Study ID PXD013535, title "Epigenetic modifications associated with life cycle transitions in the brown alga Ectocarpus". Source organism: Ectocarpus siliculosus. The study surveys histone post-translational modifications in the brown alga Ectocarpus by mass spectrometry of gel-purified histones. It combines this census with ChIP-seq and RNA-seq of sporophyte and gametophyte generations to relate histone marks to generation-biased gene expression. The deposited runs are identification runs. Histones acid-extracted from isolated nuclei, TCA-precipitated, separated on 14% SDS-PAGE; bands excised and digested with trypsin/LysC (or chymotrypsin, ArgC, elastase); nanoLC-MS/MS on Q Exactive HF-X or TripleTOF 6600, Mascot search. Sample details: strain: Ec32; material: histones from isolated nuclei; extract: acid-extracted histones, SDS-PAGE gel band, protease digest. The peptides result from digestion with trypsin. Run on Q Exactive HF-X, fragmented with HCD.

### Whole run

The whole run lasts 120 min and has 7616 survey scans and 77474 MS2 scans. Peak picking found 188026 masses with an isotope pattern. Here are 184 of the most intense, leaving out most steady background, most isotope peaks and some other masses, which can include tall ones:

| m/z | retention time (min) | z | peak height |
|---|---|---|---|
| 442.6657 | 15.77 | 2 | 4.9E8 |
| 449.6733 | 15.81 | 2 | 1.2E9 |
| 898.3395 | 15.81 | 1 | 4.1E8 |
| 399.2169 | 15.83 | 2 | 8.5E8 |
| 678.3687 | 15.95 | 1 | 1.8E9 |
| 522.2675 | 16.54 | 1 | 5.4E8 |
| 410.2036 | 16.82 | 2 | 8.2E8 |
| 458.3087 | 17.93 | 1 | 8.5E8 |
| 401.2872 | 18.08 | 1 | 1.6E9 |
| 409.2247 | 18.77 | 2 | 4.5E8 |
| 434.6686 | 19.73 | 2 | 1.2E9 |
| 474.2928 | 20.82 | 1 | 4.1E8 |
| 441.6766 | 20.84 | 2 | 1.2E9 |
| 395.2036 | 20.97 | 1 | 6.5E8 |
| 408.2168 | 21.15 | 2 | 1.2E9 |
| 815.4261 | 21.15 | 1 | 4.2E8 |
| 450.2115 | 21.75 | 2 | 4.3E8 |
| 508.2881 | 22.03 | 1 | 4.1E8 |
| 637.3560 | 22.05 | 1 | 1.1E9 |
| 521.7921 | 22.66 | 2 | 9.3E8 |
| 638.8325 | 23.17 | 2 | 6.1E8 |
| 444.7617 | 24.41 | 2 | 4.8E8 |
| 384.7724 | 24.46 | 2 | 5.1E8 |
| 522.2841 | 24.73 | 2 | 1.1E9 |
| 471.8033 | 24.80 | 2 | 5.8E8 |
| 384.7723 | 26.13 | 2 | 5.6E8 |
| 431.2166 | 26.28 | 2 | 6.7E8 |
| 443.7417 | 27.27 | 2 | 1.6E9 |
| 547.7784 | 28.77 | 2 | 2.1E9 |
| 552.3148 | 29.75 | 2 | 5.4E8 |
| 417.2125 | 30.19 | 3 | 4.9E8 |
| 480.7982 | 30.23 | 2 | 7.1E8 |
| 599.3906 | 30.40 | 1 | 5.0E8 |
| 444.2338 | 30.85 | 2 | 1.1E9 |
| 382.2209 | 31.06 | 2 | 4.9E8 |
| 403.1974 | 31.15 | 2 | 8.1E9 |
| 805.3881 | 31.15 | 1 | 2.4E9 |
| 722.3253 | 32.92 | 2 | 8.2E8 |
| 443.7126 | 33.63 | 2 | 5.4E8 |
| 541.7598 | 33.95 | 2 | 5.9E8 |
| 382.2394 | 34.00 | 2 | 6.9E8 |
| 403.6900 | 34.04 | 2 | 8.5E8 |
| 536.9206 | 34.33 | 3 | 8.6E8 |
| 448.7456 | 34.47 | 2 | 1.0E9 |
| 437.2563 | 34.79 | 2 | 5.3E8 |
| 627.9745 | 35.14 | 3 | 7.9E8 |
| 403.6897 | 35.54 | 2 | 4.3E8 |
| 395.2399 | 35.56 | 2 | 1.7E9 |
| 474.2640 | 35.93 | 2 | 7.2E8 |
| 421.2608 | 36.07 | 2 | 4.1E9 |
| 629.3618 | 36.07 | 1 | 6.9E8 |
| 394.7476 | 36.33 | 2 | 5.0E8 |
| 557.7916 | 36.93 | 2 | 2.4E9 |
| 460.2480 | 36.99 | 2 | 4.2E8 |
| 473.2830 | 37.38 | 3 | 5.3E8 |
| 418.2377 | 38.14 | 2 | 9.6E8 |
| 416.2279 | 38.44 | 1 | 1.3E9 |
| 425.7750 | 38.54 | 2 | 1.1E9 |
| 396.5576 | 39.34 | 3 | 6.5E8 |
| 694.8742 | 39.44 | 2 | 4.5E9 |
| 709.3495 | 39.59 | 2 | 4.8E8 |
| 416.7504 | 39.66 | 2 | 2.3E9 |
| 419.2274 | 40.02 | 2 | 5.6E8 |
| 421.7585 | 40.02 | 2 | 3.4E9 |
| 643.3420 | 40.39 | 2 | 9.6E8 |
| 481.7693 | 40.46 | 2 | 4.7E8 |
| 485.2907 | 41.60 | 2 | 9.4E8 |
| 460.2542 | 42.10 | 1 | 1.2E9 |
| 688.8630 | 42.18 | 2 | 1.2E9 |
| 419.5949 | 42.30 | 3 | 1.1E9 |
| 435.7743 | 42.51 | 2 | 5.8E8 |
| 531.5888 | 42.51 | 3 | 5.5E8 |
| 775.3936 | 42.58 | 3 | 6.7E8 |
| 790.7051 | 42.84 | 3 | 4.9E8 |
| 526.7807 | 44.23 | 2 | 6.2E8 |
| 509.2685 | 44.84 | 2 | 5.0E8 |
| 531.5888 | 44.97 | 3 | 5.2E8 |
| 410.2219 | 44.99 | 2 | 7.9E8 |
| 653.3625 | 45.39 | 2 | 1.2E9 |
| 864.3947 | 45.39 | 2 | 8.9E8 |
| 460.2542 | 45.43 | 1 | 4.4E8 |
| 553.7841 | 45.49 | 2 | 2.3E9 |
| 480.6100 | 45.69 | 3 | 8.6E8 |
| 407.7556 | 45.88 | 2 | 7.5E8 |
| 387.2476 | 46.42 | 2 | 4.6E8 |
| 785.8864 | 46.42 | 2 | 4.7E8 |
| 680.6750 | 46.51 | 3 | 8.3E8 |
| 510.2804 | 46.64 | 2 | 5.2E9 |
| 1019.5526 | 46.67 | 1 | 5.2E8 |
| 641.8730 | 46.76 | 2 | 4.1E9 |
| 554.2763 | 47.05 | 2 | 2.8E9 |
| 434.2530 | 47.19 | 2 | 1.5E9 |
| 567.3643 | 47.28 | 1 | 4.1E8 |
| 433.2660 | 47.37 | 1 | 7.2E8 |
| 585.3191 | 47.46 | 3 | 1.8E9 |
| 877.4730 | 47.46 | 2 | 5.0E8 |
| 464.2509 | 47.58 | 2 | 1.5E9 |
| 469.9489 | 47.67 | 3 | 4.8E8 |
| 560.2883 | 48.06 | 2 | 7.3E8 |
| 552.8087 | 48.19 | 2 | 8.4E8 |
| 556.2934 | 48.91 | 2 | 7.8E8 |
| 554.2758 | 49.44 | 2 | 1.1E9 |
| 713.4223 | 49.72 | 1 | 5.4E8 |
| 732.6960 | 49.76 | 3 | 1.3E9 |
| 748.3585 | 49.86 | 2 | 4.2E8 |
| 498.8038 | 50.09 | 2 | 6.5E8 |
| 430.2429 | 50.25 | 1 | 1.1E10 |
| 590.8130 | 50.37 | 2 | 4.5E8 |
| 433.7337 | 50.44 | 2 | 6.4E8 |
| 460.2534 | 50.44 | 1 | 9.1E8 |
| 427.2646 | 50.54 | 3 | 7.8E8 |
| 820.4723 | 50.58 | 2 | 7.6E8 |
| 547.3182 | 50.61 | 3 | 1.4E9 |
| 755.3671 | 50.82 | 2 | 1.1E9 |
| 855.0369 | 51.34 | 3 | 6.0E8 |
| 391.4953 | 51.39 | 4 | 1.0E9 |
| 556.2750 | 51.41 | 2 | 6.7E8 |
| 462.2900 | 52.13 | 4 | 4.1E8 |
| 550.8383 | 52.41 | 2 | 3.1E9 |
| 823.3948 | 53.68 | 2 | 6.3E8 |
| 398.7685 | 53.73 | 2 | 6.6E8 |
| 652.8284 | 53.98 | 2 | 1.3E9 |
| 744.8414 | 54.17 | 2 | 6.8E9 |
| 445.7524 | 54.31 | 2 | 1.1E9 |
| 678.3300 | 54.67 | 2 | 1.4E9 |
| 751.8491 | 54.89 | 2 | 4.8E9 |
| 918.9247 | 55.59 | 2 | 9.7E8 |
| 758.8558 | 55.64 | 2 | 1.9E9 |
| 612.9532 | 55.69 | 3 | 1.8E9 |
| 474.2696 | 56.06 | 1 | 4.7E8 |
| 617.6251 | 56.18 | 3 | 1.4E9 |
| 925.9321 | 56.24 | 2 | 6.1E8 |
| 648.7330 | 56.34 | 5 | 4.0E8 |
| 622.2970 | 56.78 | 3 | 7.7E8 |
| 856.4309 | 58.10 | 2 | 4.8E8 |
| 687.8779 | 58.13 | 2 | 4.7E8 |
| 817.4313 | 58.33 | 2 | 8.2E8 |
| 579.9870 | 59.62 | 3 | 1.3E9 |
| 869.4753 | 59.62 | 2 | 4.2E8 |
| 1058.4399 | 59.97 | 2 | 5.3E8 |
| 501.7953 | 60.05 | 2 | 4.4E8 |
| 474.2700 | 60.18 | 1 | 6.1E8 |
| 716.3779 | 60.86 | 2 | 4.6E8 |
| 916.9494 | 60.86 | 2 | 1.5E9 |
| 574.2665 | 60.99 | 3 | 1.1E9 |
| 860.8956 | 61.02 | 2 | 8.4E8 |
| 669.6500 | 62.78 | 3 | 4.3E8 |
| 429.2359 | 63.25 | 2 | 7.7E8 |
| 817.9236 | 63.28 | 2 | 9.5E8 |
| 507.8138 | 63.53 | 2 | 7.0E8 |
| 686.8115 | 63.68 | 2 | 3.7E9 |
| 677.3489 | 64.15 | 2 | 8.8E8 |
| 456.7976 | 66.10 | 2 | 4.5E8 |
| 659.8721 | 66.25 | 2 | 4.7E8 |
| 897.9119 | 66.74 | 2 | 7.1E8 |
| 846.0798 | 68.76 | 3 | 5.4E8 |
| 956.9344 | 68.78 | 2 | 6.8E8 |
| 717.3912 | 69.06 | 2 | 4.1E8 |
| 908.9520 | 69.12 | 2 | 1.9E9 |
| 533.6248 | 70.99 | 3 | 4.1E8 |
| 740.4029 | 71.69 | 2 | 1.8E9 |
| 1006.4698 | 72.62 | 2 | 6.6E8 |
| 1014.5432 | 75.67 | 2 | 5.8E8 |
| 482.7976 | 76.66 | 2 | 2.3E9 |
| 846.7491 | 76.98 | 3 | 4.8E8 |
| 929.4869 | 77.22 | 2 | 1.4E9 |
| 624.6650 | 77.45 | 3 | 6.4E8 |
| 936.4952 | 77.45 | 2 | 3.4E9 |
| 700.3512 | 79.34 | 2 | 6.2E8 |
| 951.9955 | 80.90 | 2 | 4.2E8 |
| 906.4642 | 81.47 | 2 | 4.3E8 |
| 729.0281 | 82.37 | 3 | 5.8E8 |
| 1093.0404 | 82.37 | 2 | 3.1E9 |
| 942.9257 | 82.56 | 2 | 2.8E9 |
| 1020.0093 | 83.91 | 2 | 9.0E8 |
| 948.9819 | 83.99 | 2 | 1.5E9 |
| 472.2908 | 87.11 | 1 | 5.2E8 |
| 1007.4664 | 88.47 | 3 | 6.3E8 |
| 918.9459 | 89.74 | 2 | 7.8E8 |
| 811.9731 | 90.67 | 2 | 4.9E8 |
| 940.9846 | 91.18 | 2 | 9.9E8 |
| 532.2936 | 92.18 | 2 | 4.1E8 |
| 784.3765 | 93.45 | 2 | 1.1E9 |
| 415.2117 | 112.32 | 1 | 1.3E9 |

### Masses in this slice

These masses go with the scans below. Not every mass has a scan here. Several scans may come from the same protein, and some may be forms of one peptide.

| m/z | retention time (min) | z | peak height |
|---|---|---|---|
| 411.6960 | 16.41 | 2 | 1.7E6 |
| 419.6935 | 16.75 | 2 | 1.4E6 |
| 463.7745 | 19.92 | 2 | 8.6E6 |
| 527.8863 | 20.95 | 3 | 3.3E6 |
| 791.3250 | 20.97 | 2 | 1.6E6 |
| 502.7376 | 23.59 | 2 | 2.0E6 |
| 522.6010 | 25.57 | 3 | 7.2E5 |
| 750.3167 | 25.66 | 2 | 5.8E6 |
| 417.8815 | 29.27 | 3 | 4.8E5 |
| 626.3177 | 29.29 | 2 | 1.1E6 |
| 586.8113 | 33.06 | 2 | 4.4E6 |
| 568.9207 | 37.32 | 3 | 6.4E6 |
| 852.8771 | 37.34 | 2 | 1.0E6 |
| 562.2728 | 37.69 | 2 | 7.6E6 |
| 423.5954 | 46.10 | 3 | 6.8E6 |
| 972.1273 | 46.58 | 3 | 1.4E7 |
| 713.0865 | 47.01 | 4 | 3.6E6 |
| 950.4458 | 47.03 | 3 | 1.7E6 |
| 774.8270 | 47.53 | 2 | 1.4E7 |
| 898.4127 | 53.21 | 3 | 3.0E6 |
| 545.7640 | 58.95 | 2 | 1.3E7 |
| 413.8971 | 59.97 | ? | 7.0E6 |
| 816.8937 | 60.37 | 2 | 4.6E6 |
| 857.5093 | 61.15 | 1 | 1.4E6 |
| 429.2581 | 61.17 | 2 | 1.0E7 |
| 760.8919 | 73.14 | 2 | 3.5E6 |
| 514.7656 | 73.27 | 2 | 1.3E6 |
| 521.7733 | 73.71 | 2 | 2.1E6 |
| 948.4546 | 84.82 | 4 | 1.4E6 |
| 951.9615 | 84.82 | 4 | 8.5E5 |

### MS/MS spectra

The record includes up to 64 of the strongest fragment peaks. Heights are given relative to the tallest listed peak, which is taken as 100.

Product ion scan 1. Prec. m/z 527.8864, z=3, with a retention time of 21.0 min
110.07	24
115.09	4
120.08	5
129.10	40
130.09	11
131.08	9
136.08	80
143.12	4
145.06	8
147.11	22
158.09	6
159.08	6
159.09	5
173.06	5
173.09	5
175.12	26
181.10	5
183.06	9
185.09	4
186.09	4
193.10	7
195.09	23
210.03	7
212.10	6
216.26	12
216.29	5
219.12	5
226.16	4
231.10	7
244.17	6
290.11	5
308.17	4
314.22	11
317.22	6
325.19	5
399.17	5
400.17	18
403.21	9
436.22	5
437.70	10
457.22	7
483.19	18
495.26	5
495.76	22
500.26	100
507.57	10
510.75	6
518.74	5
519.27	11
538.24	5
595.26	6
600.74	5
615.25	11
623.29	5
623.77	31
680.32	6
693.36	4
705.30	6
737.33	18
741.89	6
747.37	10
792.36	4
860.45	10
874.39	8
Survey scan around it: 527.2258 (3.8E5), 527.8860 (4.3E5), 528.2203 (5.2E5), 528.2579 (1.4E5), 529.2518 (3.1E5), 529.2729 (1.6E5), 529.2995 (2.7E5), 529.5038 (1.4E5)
Plausible peptides: {"DGYGNNSHGGGYGGGGR": "99%"}
Source protein: Eukaryotic initiation factor 4B (EIF4B, D7FML6)
Identified fragments:
110.07 H immonium
136.08 Y immonium
145.06 a2
158.09 y1-NH3
173.06 b2
175.12 y1
403.21 y5
437.70 y10++
538.24 y12++
595.26 y13++
615.25 y14-NH3++
623.29 y7
623.77 y14++
680.32 y8
705.30 y15++
737.33 y9
874.39 y10

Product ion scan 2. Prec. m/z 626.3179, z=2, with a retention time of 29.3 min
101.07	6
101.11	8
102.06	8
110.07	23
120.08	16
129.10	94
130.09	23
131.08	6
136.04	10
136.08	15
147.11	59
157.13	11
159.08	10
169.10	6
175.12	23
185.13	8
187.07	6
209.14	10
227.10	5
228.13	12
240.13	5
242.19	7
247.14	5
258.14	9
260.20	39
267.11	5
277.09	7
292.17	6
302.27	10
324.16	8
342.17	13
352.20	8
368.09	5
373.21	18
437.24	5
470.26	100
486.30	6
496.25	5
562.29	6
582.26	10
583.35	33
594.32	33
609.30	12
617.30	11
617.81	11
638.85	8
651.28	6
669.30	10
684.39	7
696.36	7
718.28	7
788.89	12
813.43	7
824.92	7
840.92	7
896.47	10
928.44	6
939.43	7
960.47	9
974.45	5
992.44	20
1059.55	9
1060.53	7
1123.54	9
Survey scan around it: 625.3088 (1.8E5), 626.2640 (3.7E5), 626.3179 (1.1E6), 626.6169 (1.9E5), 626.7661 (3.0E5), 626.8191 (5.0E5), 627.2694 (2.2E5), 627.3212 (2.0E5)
Plausible peptides: {"KYM[Oxidation]ETPPELK": "99%"}
Source protein: Glycerol-3-phosphate O-acyltransferase (GPAT, D7FWA5)
Identified fragments:
101.11 a1
102.06 E immonium
129.10 y1-H2O
130.09 y1-NH3
136.08 Y immonium
147.11 y1
242.19 y2-H2O
260.20 y2
292.17 b2
324.16 internal PPE
437.24 internal PPEL
486.30 y4
583.35 y5
594.32 precursor-CH4SO++
617.81 precursor-NH3++
651.28 b5-H2O
669.30 b5
684.39 y6
813.43 y7
896.47 y8-CH4SO
928.44 b8-CH4SO
960.47 y8
992.44 b8
1123.54 y9

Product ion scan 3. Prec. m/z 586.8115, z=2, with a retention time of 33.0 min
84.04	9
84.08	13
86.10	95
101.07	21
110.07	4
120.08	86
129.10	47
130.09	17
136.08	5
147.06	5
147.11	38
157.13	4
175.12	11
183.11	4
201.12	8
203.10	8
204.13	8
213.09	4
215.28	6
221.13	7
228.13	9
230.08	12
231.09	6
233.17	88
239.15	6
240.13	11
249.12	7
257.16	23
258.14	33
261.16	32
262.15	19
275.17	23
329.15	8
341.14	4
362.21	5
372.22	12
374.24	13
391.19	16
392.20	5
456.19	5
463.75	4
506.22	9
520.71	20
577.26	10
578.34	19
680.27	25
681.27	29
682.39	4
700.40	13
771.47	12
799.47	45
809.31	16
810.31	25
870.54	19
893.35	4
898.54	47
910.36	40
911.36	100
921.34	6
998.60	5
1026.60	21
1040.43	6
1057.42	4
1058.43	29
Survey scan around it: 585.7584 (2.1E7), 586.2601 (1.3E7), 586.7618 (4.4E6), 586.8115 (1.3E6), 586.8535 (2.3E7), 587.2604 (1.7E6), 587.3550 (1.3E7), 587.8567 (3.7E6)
Plausible peptides: {"EVQETLTPAGK": "90%"}
Source protein: Core Histone H2A/H2B/H3 domain-containing protein (Esi_0033_0106, D7FXM0)
Identified fragments:
84.04 E-H2O immonium
84.08 K-NH3 immonium
86.10 L/I immonium
101.07 Q immonium
129.10 y1-H2O
130.09 y1-NH3
147.11 y1
201.12 a2
204.13 y2
228.13 y5-H2O++
257.16 y3-H2O
258.14 y3-NH3
275.17 y3
372.22 y4
463.75 y9-H2O++

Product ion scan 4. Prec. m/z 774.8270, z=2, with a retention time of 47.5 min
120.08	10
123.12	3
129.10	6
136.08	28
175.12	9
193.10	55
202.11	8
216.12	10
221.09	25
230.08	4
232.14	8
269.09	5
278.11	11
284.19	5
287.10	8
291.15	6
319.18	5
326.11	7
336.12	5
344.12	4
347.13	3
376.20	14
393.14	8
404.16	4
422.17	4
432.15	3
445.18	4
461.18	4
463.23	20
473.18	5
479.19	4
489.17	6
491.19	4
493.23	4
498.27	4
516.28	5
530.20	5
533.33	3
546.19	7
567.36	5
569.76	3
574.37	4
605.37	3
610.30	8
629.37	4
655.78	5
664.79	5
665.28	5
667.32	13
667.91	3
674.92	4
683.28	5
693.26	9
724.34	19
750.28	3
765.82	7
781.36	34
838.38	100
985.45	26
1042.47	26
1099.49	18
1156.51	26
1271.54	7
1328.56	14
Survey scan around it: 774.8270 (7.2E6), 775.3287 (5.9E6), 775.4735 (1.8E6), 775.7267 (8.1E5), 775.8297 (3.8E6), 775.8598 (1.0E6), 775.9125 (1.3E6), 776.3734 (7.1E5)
Plausible peptides: {"GYGDGGGFGGGGFSGSGR": "99%"}
Source protein: Eukaryotic initiation factor 4B (EIF4B, D7FML6)
Identified fragments:
120.08 F immonium
136.08 Y immonium
175.12 y1
193.10 a2
221.09 b2
230.08 internal GDG
232.14 y2
278.11 b3
287.10 internal GDGG
319.18 y3
336.12 internal YGD
376.20 y4
393.14 b4
432.15 b5-H2O
463.23 y5
489.17 b6-H2O
493.23 y11++
546.19 b7-H2O
569.76 y14-H2O++
610.30 y6
655.78 y16-H2O++
664.79 y16++
667.32 y7
693.26 b8-H2O
724.34 y8
750.28 b9-H2O
765.82 precursor-H2O++
781.36 y9
838.38 y10
985.45 y11
1042.47 y12
1099.49 y13
1156.51 y14
1271.54 y15
1328.56 y16

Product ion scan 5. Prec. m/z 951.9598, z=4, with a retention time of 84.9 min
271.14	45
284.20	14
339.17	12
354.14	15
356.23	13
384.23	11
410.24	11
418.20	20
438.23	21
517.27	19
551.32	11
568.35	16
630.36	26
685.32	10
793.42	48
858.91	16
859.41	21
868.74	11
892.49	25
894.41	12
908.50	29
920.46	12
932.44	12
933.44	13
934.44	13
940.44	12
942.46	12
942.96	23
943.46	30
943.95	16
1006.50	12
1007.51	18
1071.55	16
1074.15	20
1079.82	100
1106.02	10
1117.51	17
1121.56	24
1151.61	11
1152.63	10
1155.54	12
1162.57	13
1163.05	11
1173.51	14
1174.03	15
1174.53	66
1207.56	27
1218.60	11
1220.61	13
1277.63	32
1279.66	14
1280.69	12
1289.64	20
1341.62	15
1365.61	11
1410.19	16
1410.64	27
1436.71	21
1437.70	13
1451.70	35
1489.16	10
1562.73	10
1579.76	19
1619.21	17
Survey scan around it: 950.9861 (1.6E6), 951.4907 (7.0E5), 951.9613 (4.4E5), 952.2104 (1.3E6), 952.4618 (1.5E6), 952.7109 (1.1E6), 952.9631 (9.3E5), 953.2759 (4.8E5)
Plausible peptides: {"ALVGNLPYSAHENDIAEFFHQC[Propionamide]GVNDVYLVQDR": "90%"}
Source protein: Eukaryotic initiation factor 4B (EIF4B, D7FML6)
Identified fragments:
271.14 internal VGN
284.20 b3
384.23 internal LVGN
418.20 y3
438.23 b5-NH3
517.27 y4
551.32 b6-NH3
568.35 b6
630.36 y5
793.42 y6
858.91 y14++
859.41 y14++ isotope
892.49 y7
932.44 y15++
933.44 b25+++
940.44 y23+++
1007.51 y8
1079.82 y27+++
1106.02 y18++
1117.51 y28+++
1121.56 y9
1155.54 y29+++
1162.57 y19++
1174.53 y30+++
1207.56 y31+++
1220.61 y10
1277.63 y11
1341.62 y22++
1451.70 y12
1489.16 y25++
1562.73 y13-NH3
1579.76 y13
1619.21 y27++

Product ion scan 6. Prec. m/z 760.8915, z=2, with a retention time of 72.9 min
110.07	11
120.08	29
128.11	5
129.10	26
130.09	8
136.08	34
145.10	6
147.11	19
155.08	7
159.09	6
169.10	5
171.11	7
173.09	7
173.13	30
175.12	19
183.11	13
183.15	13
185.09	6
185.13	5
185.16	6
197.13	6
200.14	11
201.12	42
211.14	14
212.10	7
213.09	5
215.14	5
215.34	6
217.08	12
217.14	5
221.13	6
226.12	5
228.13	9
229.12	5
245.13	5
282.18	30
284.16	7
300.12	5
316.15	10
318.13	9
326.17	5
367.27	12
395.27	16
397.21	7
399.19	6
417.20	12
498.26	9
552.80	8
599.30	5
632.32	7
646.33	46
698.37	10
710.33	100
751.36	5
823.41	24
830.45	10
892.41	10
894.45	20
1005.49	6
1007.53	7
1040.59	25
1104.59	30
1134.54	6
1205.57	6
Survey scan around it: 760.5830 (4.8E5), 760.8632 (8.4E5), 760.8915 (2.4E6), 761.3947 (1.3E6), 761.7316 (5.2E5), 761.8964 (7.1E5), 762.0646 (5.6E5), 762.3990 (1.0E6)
Plausible peptides: {"VTTDPLAIPFSM[Oxidation]GR": "99%"}
Source protein: Glycerol-3-phosphate O-acyltransferase (GPAT, D7FWA5)
Identified fragments:
120.08 F immonium
173.13 a2
175.12 y1
183.11 b2-H2O
183.15 internal PL-CO
185.09 internal DP-CO
185.13 internal LA
201.12 b2
211.14 internal PL
213.09 internal DP
217.08 internal TD
245.13 internal PF
282.18 internal PLA
284.16 b3-H2O
300.12 internal TTD-H2O
318.13 internal TTD
326.17 internal DPL
395.27 internal PLAI
397.21 internal DPLA
399.19 b4-H2O
417.20 b4
552.80 y10++
646.33 y6-CH4SO
698.37 b7
710.33 y6
823.41 y7
894.45 y8
1007.53 y9
1040.59 y10-CH4SO
1104.59 y10

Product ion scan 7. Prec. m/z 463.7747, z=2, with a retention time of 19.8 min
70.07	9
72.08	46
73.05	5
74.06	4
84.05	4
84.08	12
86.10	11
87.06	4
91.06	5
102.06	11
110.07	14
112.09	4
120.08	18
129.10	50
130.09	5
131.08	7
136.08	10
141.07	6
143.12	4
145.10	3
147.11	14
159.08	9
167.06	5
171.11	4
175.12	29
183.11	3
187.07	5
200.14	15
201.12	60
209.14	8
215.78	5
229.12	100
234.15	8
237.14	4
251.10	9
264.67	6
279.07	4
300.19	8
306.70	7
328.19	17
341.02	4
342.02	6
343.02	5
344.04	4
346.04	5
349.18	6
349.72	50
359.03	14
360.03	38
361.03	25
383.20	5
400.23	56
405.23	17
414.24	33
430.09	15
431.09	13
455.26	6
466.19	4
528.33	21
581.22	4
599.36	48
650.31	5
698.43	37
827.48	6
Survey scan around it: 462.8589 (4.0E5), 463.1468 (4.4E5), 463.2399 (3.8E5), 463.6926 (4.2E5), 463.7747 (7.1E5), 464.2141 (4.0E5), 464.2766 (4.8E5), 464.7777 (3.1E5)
Plausible peptides: {"VEVAKPQR": "99%"}
Source protein: Eukaryotic initiation factor 4B (EIF4B, D7FML6)
Identified fragments:
70.07 P immonium
72.08 V immonium
84.05 E-H2O immonium
84.08 K-NH3 immonium
102.06 E immonium
112.09 R-NH3 immonium
143.12 internal VA-CO
171.11 internal VA
175.12 y1
200.14 internal AK
201.12 a2
229.12 b2
264.67 y4++
300.19 y5++
328.19 b3
349.72 y6++
383.20 y3-NH3
400.23 y3
405.23 y7-H2O++
414.24 y7++
528.33 y4
599.36 y5
698.43 y6
827.48 y7

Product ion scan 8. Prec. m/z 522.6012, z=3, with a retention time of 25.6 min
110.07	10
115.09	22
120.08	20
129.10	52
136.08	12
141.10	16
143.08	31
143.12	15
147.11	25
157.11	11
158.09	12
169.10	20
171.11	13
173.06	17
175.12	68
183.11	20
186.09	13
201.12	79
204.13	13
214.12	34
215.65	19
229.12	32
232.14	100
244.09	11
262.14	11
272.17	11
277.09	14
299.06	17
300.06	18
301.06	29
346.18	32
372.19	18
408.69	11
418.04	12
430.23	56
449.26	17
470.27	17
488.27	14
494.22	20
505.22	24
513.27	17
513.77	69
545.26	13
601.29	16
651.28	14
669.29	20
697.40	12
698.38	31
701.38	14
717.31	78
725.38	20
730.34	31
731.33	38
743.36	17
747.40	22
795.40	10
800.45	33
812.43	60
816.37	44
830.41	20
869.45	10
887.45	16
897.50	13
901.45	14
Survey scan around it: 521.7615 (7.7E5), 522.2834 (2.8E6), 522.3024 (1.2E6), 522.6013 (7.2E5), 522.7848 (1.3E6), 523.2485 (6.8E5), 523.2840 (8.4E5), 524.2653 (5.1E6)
Relative to scan 2, this peptide measures about 314.16 Da heavier. Recurring here: scan 2's b5 and y1. Shifted by that mass: that scan's y4 to 800.45 (y7 here), y5 to 897.50 (y8 here).
Plausible peptides: {"KYM[Oxidation]ETPPELKGEK": "50%"}
Source protein: Glycerol-3-phosphate O-acyltransferase (GPAT, D7FWA5), if the peptide is right
Identified fragments:
129.10 y1-H2O
136.08 Y immonium
147.11 y1
449.26 y8++
651.28 b5-H2O
669.29 b5
800.45 y7
897.50 y8
Further peaks fit a co-eluting peptide: EVVGDDPEGK [z=2] - y2 204.13, y4 430.23, y5 545.26, y7 717.31, y8 816.37

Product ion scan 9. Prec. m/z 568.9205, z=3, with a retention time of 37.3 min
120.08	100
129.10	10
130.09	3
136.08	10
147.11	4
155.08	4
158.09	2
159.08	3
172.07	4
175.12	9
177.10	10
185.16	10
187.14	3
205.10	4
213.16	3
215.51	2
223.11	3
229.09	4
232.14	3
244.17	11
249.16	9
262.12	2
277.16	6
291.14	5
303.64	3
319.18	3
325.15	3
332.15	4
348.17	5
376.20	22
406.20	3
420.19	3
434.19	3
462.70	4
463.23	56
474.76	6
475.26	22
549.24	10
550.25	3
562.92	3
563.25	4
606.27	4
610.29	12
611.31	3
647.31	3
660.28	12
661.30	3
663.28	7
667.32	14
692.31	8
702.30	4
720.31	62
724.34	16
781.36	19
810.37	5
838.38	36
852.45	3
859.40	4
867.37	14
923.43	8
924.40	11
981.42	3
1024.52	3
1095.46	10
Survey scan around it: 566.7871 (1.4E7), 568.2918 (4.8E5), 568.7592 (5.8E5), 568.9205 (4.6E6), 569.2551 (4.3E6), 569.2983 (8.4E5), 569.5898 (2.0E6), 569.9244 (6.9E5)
Against scan 4, this peptide measures about 156.10 Da heavier. Shared peaks include that scan's y3, y4, y5, y6, y7, y8, y9 and y10. Moved by the same mass: that scan's b4 to 549.24 (b5 here).
Plausible peptides: {"RGYGDGGGFGGGGFSGSGR": "99%"}
Source protein: Eukaryotic initiation factor 4B (EIF4B, D7FML6)
Identified fragments:
120.08 F immonium
136.08 Y immonium
158.09 y1-NH3
172.07 internal GGG
175.12 y1
177.10 internal GF-CO
205.10 internal GF
223.11 y5-H2O++
229.09 internal GGGG
232.14 y2
262.12 internal GGF
303.64 b6++
319.18 y3
325.15 y7-H2O++
332.15 b7++
376.20 y4
434.19 b9++
462.70 b10++
463.23 y5
549.24 b5
550.25 y13++
562.92 precursor-H2O+++
563.25 precursor-NH3+++
606.27 b6
610.29 y6
663.28 b7
667.32 y7
692.31 a8
702.30 b8-H2O
720.31 b8
724.34 y8
781.36 y9
838.38 y10
867.37 b9
924.40 b10
981.42 b11
1095.46 b13

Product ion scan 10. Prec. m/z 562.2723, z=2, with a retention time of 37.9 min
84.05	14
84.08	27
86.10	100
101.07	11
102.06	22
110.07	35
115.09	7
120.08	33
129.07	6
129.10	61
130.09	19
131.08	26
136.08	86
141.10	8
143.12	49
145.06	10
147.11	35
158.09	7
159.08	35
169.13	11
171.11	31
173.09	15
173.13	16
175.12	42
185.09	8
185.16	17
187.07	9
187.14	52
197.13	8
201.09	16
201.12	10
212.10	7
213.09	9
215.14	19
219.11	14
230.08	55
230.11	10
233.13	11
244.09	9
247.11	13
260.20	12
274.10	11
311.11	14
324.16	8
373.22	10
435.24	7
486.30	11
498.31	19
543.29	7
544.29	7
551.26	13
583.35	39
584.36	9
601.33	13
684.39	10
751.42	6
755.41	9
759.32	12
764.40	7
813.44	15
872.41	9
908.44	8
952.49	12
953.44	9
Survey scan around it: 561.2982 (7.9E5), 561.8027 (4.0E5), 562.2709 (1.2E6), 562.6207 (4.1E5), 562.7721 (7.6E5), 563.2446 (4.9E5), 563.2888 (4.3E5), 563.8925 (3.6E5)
Against scan 2, this peptide measures about 128.09 Da lighter. Shared peaks include that scan's y1, y2, y5, y6 and y7.
Plausible peptides: {"YM[Oxidation]ETPPELK": "99%"}
Source protein: Glycerol-3-phosphate O-acyltransferase (GPAT, D7FWA5)
Identified fragments:
84.05 E-H2O immonium
84.08 K-NH3 immonium
86.10 L/I immonium
102.06 E immonium
129.10 y1-H2O
130.09 y1-NH3
136.08 Y immonium
147.11 y1
247.11 b2-CH4SO
260.20 y2
311.11 b2
324.16 internal PPE
583.35 y5
684.39 y6
813.44 y7

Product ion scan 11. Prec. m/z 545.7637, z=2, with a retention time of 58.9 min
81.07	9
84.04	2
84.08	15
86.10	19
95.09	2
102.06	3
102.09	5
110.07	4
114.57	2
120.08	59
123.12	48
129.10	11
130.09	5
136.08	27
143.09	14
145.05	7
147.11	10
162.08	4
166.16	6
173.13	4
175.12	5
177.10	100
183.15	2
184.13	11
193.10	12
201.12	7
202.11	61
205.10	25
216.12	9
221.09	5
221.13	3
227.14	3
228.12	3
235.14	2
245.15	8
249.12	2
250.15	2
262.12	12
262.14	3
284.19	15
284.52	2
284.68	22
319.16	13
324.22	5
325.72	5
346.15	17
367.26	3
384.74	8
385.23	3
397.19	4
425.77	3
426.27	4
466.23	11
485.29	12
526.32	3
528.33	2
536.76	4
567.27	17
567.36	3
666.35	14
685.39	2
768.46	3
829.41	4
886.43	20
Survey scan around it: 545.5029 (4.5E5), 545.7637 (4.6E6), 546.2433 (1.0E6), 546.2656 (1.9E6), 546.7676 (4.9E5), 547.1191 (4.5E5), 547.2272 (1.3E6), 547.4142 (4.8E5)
Plausible peptides: {"GFGYVTFGDK": "99%"}
Source protein: Eukaryotic initiation factor 4B (EIF4B, D7FML6)
Identified fragments:
84.08 K-NH3 immonium
120.08 F immonium
129.10 y1-H2O
130.09 y1-NH3
136.08 Y immonium
147.11 y1
173.13 internal VT-CO
177.10 a2
193.10 internal GY-CO
201.12 internal VT
205.10 b2
221.09 internal GY
221.13 internal TF-CO
249.12 internal TF
262.12 b3
262.14 y2
319.16 y3
466.23 y4
536.76 precursor-H2O++
666.35 y6
829.41 y7
886.43 y8

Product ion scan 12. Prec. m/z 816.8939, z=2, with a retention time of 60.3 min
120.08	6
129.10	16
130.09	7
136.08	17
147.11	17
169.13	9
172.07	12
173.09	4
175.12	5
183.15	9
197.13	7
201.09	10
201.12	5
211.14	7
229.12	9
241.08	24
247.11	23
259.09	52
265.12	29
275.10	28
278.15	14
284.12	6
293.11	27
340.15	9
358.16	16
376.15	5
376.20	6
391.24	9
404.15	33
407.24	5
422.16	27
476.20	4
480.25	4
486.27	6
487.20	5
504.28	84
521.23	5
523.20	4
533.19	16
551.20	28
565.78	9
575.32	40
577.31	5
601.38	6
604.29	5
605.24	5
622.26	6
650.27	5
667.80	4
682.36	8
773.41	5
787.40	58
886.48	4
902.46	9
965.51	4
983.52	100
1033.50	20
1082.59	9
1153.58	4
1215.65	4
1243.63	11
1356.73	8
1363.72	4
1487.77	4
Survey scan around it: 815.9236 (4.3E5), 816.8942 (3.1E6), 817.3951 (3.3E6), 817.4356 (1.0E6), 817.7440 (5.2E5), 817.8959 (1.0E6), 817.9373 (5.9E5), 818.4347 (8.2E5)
Plausible peptides: {"EYEEVPVPDAPPYK": "99%"}
Source protein: Eukaryotic initiation factor 4B (EIF4B, D7FML6)
Identified fragments:
129.10 y1-H2O
130.09 y1-NH3
136.08 Y immonium
147.11 y1
169.13 internal VP-CO
197.13 internal VP
201.12 internal EV-CO
229.12 internal EV
241.08 internal EE-H2O
259.09 internal EE
265.12 a2
275.10 b2-H2O
284.12 internal PDA
293.11 b2
340.15 internal EEV-H2O
358.16 internal EEV
404.15 b3-H2O
422.16 b3
480.25 internal PVPDA
486.27 y4-H2O
504.28 y4
521.23 internal YEEV
523.20 a4
533.19 b4-H2O
551.20 b4
575.32 y5
650.27 b5
787.40 y7
886.48 y8
965.51 y9-H2O
983.52 y9
1082.59 y10

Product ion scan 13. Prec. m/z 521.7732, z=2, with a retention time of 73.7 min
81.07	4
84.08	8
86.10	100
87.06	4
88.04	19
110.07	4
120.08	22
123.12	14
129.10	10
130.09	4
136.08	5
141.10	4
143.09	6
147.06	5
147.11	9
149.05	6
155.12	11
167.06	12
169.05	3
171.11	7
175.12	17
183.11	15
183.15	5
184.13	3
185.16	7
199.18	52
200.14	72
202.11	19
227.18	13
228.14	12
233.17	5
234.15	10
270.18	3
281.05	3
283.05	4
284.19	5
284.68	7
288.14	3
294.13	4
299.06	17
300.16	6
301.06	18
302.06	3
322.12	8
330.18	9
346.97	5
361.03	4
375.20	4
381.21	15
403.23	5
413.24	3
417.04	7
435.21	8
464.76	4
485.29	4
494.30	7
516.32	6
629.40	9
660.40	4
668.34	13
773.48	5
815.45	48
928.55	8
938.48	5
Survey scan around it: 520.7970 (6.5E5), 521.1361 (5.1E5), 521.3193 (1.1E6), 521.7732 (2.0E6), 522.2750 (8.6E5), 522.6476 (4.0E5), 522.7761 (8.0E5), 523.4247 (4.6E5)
Plausible peptides: {"NLFC[Propionamide]IFSK": "75%"}
Source protein: Glycerol-3-phosphate O-acyltransferase (GPAT, D7FWA5), if the peptide is right
Identified fragments:
84.08 K-NH3 immonium
86.10 L/I immonium
87.06 a1
120.08 F immonium
129.10 y1-H2O
130.09 y1-NH3
147.11 y1
200.14 a2
228.14 b2
234.15 y2
375.20 b3
381.21 y3
435.21 internal LFC[Propionamide]
464.76 y7++
494.30 y4
668.34 y5

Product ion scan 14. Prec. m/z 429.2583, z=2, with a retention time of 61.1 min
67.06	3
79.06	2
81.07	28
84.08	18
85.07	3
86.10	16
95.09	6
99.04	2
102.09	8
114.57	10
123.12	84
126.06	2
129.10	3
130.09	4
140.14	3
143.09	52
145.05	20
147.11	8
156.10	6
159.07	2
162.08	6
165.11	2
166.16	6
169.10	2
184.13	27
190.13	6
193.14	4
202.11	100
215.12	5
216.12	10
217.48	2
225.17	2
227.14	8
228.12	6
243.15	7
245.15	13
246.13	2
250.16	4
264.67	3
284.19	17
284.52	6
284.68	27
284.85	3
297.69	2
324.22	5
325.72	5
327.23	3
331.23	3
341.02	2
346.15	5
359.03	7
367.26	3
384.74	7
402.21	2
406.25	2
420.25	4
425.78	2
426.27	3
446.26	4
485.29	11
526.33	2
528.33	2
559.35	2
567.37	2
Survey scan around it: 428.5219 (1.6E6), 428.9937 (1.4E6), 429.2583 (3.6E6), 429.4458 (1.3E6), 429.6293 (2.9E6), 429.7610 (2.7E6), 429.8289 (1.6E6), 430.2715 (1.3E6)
Plausible peptides: {"QGLLDALK": "90%"}
Source protein: Eukaryotic initiation factor 4B (EIF4B, D7FML6)
Identified fragments:
84.08 K-NH3 immonium
86.10 L/I immonium
129.10 y1-H2O
130.09 y1-NH3
147.11 y1
331.23 y3
420.25 precursor-H2O++
446.26 y4
559.35 y5

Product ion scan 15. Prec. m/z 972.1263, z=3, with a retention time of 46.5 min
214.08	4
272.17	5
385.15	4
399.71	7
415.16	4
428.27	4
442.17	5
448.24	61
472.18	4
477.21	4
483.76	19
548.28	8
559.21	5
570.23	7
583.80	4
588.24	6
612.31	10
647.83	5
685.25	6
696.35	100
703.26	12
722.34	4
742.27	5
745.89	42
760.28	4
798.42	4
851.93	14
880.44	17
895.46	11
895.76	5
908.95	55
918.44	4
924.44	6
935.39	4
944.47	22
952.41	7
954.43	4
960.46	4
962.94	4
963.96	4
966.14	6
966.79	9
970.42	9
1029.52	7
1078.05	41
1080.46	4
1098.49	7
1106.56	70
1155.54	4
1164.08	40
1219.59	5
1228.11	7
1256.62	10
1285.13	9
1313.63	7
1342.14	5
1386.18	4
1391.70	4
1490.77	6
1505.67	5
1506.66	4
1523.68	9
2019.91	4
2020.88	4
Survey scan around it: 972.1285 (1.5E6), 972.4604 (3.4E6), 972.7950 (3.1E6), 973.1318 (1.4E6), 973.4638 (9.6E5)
Plausible peptides: {"GSSGGGGQDGPIGAGGPDVPAGAEAPPSGERPR": "99%"}
Source protein: Eukaryotic initiation factor 4B (EIF4B, D7FML6)
Identified fragments:
214.08 b3-H2O
272.17 y2
385.15 b6-H2O
399.71 y7++
428.27 y3
442.17 b7-H2O
448.24 y8++
483.76 y9++
548.28 y10++
570.23 b8-H2O
583.80 y11++
588.24 b8
612.31 y12++
647.83 y13++
685.25 b9-H2O
696.35 y14++
703.26 b9
742.27 b10-H2O
745.89 y15++
760.28 b10
798.42 y7
851.93 y17++
880.44 y18++
895.46 y8
908.95 y19++
944.47 y20++
952.41 b12-H2O
970.42 b12
1029.52 y22++
1078.05 y23++
1080.46 b14-H2O
1098.49 b14
1106.56 y24++
1164.08 y25++
1219.59 y26-NH3++
1228.11 y26++
1256.62 y27++
1285.13 y28++
1313.63 y29++
1342.14 y30++
1391.70 y14
1490.77 y15
1505.67 b19-H2O
1506.66 b19-NH3
1523.68 b19
2019.91 b25

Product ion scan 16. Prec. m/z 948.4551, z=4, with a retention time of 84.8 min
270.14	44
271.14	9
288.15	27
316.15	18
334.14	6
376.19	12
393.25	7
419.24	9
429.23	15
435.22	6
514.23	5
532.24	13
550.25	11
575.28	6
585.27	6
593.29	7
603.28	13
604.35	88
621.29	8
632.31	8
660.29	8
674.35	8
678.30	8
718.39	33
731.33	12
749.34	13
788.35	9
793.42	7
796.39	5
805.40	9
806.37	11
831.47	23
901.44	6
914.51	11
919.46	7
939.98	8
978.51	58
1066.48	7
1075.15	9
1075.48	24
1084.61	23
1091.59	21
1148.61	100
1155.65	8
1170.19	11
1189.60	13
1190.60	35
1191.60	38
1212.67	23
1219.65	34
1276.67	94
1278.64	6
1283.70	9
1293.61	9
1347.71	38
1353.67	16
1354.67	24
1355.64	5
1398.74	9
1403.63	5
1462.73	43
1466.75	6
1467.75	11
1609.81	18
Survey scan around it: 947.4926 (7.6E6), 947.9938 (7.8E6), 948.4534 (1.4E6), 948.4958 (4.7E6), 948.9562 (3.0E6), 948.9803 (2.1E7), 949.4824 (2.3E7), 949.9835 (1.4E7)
Plausible peptides: {"DSC[Carbamidomethyl]GETPLHIAAAAGDGHSVC[Carbamidomethyl]TLLRRGASVGAADGQGR": "25%", "ALVGNLPYSAHENDIAEFFHQC[Carbamidomethyl]GVNDVYLVQDR": "20%"}
Identified fragments (best match):
514.23 y5-H2O
532.24 y5
585.27 y6-H2O
603.28 y6
731.33 y8
1190.60 y24-NH3++
Further peaks fit a co-eluting peptide: SSIFDAGAGIM[Oxidation]LNPNFVK [z=2] - b3 288.15, y3 393.25, b4 435.22, b5 550.25, y5 604.35, b6 621.29, b7 678.30, y6 718.39, b8 749.34, b9 806.37, y7 831.47, b10 919.46, y8 978.51, b11 1066.48, y9 1091.59, y10 1148.61, y11 1219.65, y12 1276.67, b13 1293.61, y13 1347.71, y14 1462.73, y15 1609.81

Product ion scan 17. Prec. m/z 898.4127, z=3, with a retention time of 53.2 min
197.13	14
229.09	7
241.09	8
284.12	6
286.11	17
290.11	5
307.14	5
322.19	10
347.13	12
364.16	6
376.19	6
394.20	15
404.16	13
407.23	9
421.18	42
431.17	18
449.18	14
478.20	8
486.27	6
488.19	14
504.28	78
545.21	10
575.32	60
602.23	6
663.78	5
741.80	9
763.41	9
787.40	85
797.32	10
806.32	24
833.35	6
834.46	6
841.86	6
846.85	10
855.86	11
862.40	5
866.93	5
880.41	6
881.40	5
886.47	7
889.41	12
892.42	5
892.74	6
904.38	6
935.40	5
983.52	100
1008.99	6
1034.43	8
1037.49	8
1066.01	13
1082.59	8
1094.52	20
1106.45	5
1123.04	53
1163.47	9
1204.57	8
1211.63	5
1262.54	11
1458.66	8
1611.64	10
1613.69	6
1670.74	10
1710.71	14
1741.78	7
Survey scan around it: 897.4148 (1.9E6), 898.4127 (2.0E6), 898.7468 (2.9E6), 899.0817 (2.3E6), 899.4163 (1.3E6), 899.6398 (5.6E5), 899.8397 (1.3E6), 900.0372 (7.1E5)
Relative to scan 12, the neutral mass is about 1060.44 Da heavier. Recurring here: scan 12's y4, y5, y7, y8, y9 and y10. Shifted by that mass: that scan's b4 to 1611.64 (b19 here), b5 to 1710.71 (b20 here).
Plausible peptides: {"GGGGGYGGGGGGGGREYEEVPVPDAPPYK": "99%"}
Source protein: Eukaryotic initiation factor 4B (EIF4B, D7FML6)
Identified fragments:
197.13 internal VP
229.09 b4
284.12 internal PDA
286.11 b5
394.20 y7++
407.23 y3
421.18 a6
431.17 b6-H2O
449.18 b6
486.27 y4-H2O
488.19 b7-H2O
504.28 y4
545.21 b8-H2O
575.32 y5
602.23 b9-H2O
741.80 b18++
787.40 y7
797.32 b19-H2O++
806.32 b19++
846.85 b20-H2O++
855.86 b20++
886.47 y8
892.74 precursor-NH3+++
904.38 b21++
983.52 y9
1008.99 y19++
1037.49 y20++
1066.01 y21++
1082.59 y10
1094.52 y22++
1123.04 y23++
1204.57 y24++
1211.63 y11
1611.64 b19
1710.71 b20

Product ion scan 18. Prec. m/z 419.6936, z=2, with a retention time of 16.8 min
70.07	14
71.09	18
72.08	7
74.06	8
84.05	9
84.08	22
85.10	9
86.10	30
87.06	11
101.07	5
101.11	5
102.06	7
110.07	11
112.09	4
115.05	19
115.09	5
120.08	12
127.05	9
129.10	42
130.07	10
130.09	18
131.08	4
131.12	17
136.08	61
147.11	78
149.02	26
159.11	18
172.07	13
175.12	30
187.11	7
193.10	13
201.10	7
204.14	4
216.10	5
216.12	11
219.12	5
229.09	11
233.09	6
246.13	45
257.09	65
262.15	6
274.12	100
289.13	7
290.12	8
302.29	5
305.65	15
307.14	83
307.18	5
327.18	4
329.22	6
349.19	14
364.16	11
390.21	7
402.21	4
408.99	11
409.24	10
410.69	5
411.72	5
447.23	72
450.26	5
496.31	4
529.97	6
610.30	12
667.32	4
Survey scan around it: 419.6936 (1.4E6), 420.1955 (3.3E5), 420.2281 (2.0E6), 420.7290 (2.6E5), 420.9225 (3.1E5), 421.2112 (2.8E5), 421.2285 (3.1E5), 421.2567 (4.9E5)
Plausible peptides: {"GGGGYGQSR": "99%"}
Source protein: Eukaryotic initiation factor 4B (EIF4B, D7FML6)
Identified fragments:
84.05 Q-NH3 immonium
87.06 a2
101.07 Q immonium
112.09 R-NH3 immonium
115.05 b2
136.08 Y immonium
172.07 b3
175.12 y1
201.10 a4
229.09 b4
262.15 y2
305.65 y5++
390.21 y3
410.69 precursor-H2O++
447.23 y4
610.30 y5
667.32 y6

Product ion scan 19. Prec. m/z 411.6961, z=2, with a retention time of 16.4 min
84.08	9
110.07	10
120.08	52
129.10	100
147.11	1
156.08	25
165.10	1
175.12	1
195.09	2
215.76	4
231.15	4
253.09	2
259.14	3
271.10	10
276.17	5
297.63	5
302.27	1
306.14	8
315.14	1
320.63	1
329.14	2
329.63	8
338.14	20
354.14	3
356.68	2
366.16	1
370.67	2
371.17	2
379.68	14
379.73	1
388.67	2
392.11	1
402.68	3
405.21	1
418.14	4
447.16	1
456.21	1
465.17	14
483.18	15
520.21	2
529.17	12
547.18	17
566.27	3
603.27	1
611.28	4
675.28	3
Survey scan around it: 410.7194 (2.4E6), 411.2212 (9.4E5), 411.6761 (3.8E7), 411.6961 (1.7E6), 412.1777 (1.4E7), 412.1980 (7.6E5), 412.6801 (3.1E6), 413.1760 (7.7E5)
Plausible peptides: {"QQGGGGYR": "40%"}
Source protein: Eukaryotic initiation factor 4B (EIF4B, D7FML6), if the peptide is right
Identified fragments:
175.12 y1
354.14 b4-NH3
371.17 b4
566.27 y6

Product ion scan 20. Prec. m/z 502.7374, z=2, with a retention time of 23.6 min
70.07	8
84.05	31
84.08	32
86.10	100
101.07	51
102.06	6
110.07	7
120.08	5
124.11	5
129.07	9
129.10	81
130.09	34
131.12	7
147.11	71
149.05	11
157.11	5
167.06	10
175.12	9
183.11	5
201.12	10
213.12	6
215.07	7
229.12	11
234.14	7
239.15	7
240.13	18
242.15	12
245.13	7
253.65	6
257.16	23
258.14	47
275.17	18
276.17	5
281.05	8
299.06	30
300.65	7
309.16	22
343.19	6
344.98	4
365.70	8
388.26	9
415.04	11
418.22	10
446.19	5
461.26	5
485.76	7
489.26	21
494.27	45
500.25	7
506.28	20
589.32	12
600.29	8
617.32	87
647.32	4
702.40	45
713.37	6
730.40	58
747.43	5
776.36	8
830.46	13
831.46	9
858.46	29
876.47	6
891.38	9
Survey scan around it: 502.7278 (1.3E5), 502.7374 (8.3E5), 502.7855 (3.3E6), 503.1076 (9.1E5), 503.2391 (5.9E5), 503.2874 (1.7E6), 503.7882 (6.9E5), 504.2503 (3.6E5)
Plausible peptides: {"LDEFHESK": "99%"}
Source protein: Glycerol-3-phosphate O-acyltransferase (GPAT, D7FWA5)
Identified fragments:
84.05 E-H2O immonium
84.08 K-NH3 immonium
86.10 L/I immonium
102.06 E immonium
110.07 H immonium
120.08 F immonium
129.10 y1-H2O
130.09 y1-NH3
147.11 y1
201.12 a2
229.12 b2
234.14 y2
446.19 y7++
500.25 y4
647.32 y5
776.36 y6
891.38 y7

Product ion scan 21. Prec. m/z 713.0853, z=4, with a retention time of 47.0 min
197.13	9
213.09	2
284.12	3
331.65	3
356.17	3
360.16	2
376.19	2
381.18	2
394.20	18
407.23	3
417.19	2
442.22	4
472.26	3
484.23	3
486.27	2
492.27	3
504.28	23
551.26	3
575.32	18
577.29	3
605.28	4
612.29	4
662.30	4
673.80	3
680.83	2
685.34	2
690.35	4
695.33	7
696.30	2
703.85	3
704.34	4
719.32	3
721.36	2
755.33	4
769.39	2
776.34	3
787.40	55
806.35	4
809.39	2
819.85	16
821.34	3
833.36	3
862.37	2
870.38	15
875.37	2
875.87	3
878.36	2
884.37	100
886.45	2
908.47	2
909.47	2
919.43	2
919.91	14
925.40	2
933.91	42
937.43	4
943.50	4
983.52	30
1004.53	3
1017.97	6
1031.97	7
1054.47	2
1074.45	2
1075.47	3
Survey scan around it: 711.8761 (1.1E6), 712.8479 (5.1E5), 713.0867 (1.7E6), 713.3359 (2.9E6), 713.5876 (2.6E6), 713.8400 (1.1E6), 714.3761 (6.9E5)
Relative to scan 17, the neutral mass is about 156.10 Da heavier. Shared peaks include scan 17's y3, y4, y5, y7, y7++ and y9. Moved by the same mass, divided by the ion's charge: that scan's b5 to 442.22 (b6 here), b6 to 605.28 (b7 here), b18++ to 819.85 (b19++ here), b19++ to 884.37 (b20++ here), b20++ to 933.91 (b21++ here).
Plausible peptides: {"RGGGGGYGGGGGGGGREYEEVPVPDAPPYK": "99%"}
Source protein: Eukaryotic initiation factor 4B (EIF4B, D7FML6)
Identified fragments:
197.13 internal VP
213.09 internal PD
284.12 internal PDA
331.65 b8++
360.16 b9++
381.18 internal PDAP
394.20 y7++
407.23 y3
417.19 b11++
442.22 b6
486.27 y4-H2O
492.27 y9++
504.28 y4
575.32 y5
577.29 a7
605.28 b7
662.30 b8
673.80 b17++
690.35 y6
719.32 b9
755.33 b18++
769.39 y7-H2O
776.34 b10
787.40 y7
819.85 b19++
833.36 b11
875.37 b20-H2O++
875.87 b20-NH3++
884.37 b20++
925.40 b21-NH3++
933.91 b21++
983.52 y9
1031.97 b23++

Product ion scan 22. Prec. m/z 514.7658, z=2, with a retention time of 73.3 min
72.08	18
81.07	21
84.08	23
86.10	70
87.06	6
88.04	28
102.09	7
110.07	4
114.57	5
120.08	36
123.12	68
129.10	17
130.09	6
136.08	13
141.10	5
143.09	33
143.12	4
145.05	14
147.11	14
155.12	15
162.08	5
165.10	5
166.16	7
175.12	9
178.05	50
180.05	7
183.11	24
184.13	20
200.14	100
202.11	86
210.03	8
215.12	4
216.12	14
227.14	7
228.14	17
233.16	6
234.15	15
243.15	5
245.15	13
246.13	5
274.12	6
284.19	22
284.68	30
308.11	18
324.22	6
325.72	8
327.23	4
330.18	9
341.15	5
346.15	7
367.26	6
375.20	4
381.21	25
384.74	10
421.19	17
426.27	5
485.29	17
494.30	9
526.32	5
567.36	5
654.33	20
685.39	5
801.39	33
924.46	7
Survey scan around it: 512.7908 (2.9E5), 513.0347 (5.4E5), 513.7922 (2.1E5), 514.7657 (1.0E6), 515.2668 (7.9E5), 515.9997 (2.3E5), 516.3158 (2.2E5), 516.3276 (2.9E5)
Plausible peptides: {"NLFC[Carbamidomethyl]IFSK": "99%"}
Source protein: Glycerol-3-phosphate O-acyltransferase (GPAT, D7FWA5)
Identified fragments:
84.08 K-NH3 immonium
86.10 L/I immonium
87.06 a1
120.08 F immonium
129.10 y1-H2O
130.09 y1-NH3
147.11 y1
200.14 a2
228.14 b2
234.15 y2
375.20 b3
381.21 y3
421.19 internal LFC[Carbamidomethyl]
494.30 y4
654.33 y5
801.39 y6

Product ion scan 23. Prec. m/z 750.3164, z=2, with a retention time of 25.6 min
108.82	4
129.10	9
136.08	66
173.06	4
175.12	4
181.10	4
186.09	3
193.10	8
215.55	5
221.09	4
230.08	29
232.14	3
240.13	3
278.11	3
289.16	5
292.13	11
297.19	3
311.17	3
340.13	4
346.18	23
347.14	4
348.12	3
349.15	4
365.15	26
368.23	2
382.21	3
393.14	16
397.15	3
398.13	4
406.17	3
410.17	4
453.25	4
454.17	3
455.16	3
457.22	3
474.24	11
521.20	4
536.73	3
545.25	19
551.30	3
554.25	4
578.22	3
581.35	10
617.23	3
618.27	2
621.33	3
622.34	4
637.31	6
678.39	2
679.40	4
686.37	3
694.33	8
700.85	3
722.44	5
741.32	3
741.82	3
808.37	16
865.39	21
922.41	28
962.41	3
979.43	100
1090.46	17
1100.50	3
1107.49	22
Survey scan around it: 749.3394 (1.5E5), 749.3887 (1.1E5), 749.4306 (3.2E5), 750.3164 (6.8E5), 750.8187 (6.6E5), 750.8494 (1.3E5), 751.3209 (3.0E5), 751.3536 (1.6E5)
Plausible peptides: {"DGGYQGGGGGGYQGGGR": "99%"}
Source protein: Eukaryotic initiation factor 4B (EIF4B, D7FML6)
Identified fragments:
136.08 Y immonium
173.06 b2
175.12 y1
186.09 internal QG
193.10 internal GY-CO
221.09 internal GY
230.08 b3
232.14 y2
278.11 internal GGY
289.16 y3
292.13 internal YQ
346.18 y4
349.15 internal GYQ
365.15 a4
393.14 b4
406.17 internal GGYQ
457.22 y5-NH3
474.24 y5
521.20 b5
554.25 y13++
578.22 b6
617.23 b7-H2O
637.31 y6
694.33 y7
741.32 precursor-H2O++
741.82 precursor-H2O++ isotope
808.37 y9
865.39 y10
922.41 y11
962.41 y12-NH3
979.43 y12
1090.46 y13-NH3
1107.49 y13

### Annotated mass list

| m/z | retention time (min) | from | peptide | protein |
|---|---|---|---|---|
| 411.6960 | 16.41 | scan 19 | QQGGGGYR (only a guess) | EIF4B, if the peptide is right |
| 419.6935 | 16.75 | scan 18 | GGGGYGQSR | EIF4B |
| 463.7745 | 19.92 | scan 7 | VEVAKPQR | EIF4B |
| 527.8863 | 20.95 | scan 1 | DGYGNNSHGGGYGGGGR | EIF4B |
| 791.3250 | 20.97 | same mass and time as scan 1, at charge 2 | DGYGNNSHGGGYGGGGR | EIF4B |
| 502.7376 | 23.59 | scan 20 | LDEFHESK | GPAT |
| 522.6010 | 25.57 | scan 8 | KYM[Oxidation]ETPPELKGEK (uncertain) | GPAT, if the peptide is right |
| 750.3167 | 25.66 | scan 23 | DGGYQGGGGGGYQGGGR | EIF4B |
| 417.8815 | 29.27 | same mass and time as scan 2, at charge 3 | KYM[Oxidation]ETPPELK | GPAT |
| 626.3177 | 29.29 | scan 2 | KYM[Oxidation]ETPPELK | GPAT |
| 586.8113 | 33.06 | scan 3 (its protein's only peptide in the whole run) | EVQETLTPAGK | Core Histone H2A/H2B/H3 domain-containing protein (D7FXM0) (rests on one peptide) |
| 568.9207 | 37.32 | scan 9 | RGYGDGGGFGGGGFSGSGR | EIF4B |
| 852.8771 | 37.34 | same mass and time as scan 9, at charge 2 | RGYGDGGGFGGGGFSGSGR | EIF4B |
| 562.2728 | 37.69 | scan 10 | YM[Oxidation]ETPPELK | GPAT |
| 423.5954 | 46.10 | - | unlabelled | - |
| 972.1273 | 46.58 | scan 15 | GSSGGGGQDGPIGAGGPDVPAGAEAPPSGERPR | EIF4B |
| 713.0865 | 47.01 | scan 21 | RGGGGGYGGGGGGGGREYEEVPVPDAPPYK | EIF4B |
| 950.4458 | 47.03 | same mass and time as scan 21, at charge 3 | RGGGGGYGGGGGGGGREYEEVPVPDAPPYK | EIF4B |
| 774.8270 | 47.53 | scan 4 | GYGDGGGFGGGGFSGSGR | EIF4B |
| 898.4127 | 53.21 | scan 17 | GGGGGYGGGGGGGGREYEEVPVPDAPPYK | EIF4B |
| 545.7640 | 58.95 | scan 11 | GFGYVTFGDK | EIF4B |
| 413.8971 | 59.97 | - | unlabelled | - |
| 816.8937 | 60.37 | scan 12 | EYEEVPVPDAPPYK | EIF4B |
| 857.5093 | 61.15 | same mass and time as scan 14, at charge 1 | QGLLDALK | EIF4B |
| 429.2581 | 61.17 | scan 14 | QGLLDALK | EIF4B |
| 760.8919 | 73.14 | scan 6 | VTTDPLAIPFSM[Oxidation]GR | GPAT |
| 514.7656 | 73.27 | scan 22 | NLFC[Carbamidomethyl]IFSK | GPAT |
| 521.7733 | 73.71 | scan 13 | NLFC[Propionamide]IFSK (uncertain) | GPAT, if the peptide is right |
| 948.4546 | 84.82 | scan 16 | DSC[Carbamidomethyl]GETPLHIAAAAGDGHSVC[Carbamidomethyl]TLLRRGASVGAADGQGR (only a guess) | - |
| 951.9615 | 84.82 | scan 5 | ALVGNLPYSAHENDIAEFFHQC[Propionamide]GVNDVYLVQDR | EIF4B |

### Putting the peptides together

- Scans 1, 4, 5, 7, 9, 11, 12, 14, 15, 17, 18, 21 and 23: 13 peptides of Eukaryotic initiation factor 4B (EIF4B, D7FML6). These scans cover residues 63-96, 113-175, 182-199, 212-219, 225-243, 276-284 and 315-347 of its 568 residues. Scan 19 may belong here too.
- Scans 2, 6, 10, 20 and 22: 5 peptides of Glycerol-3-phosphate O-acyltransferase (GPAT, D7FWA5). These scans cover residues 106-137 and 207-214 of its 216 residues. Scans 8 and 13 may belong here too.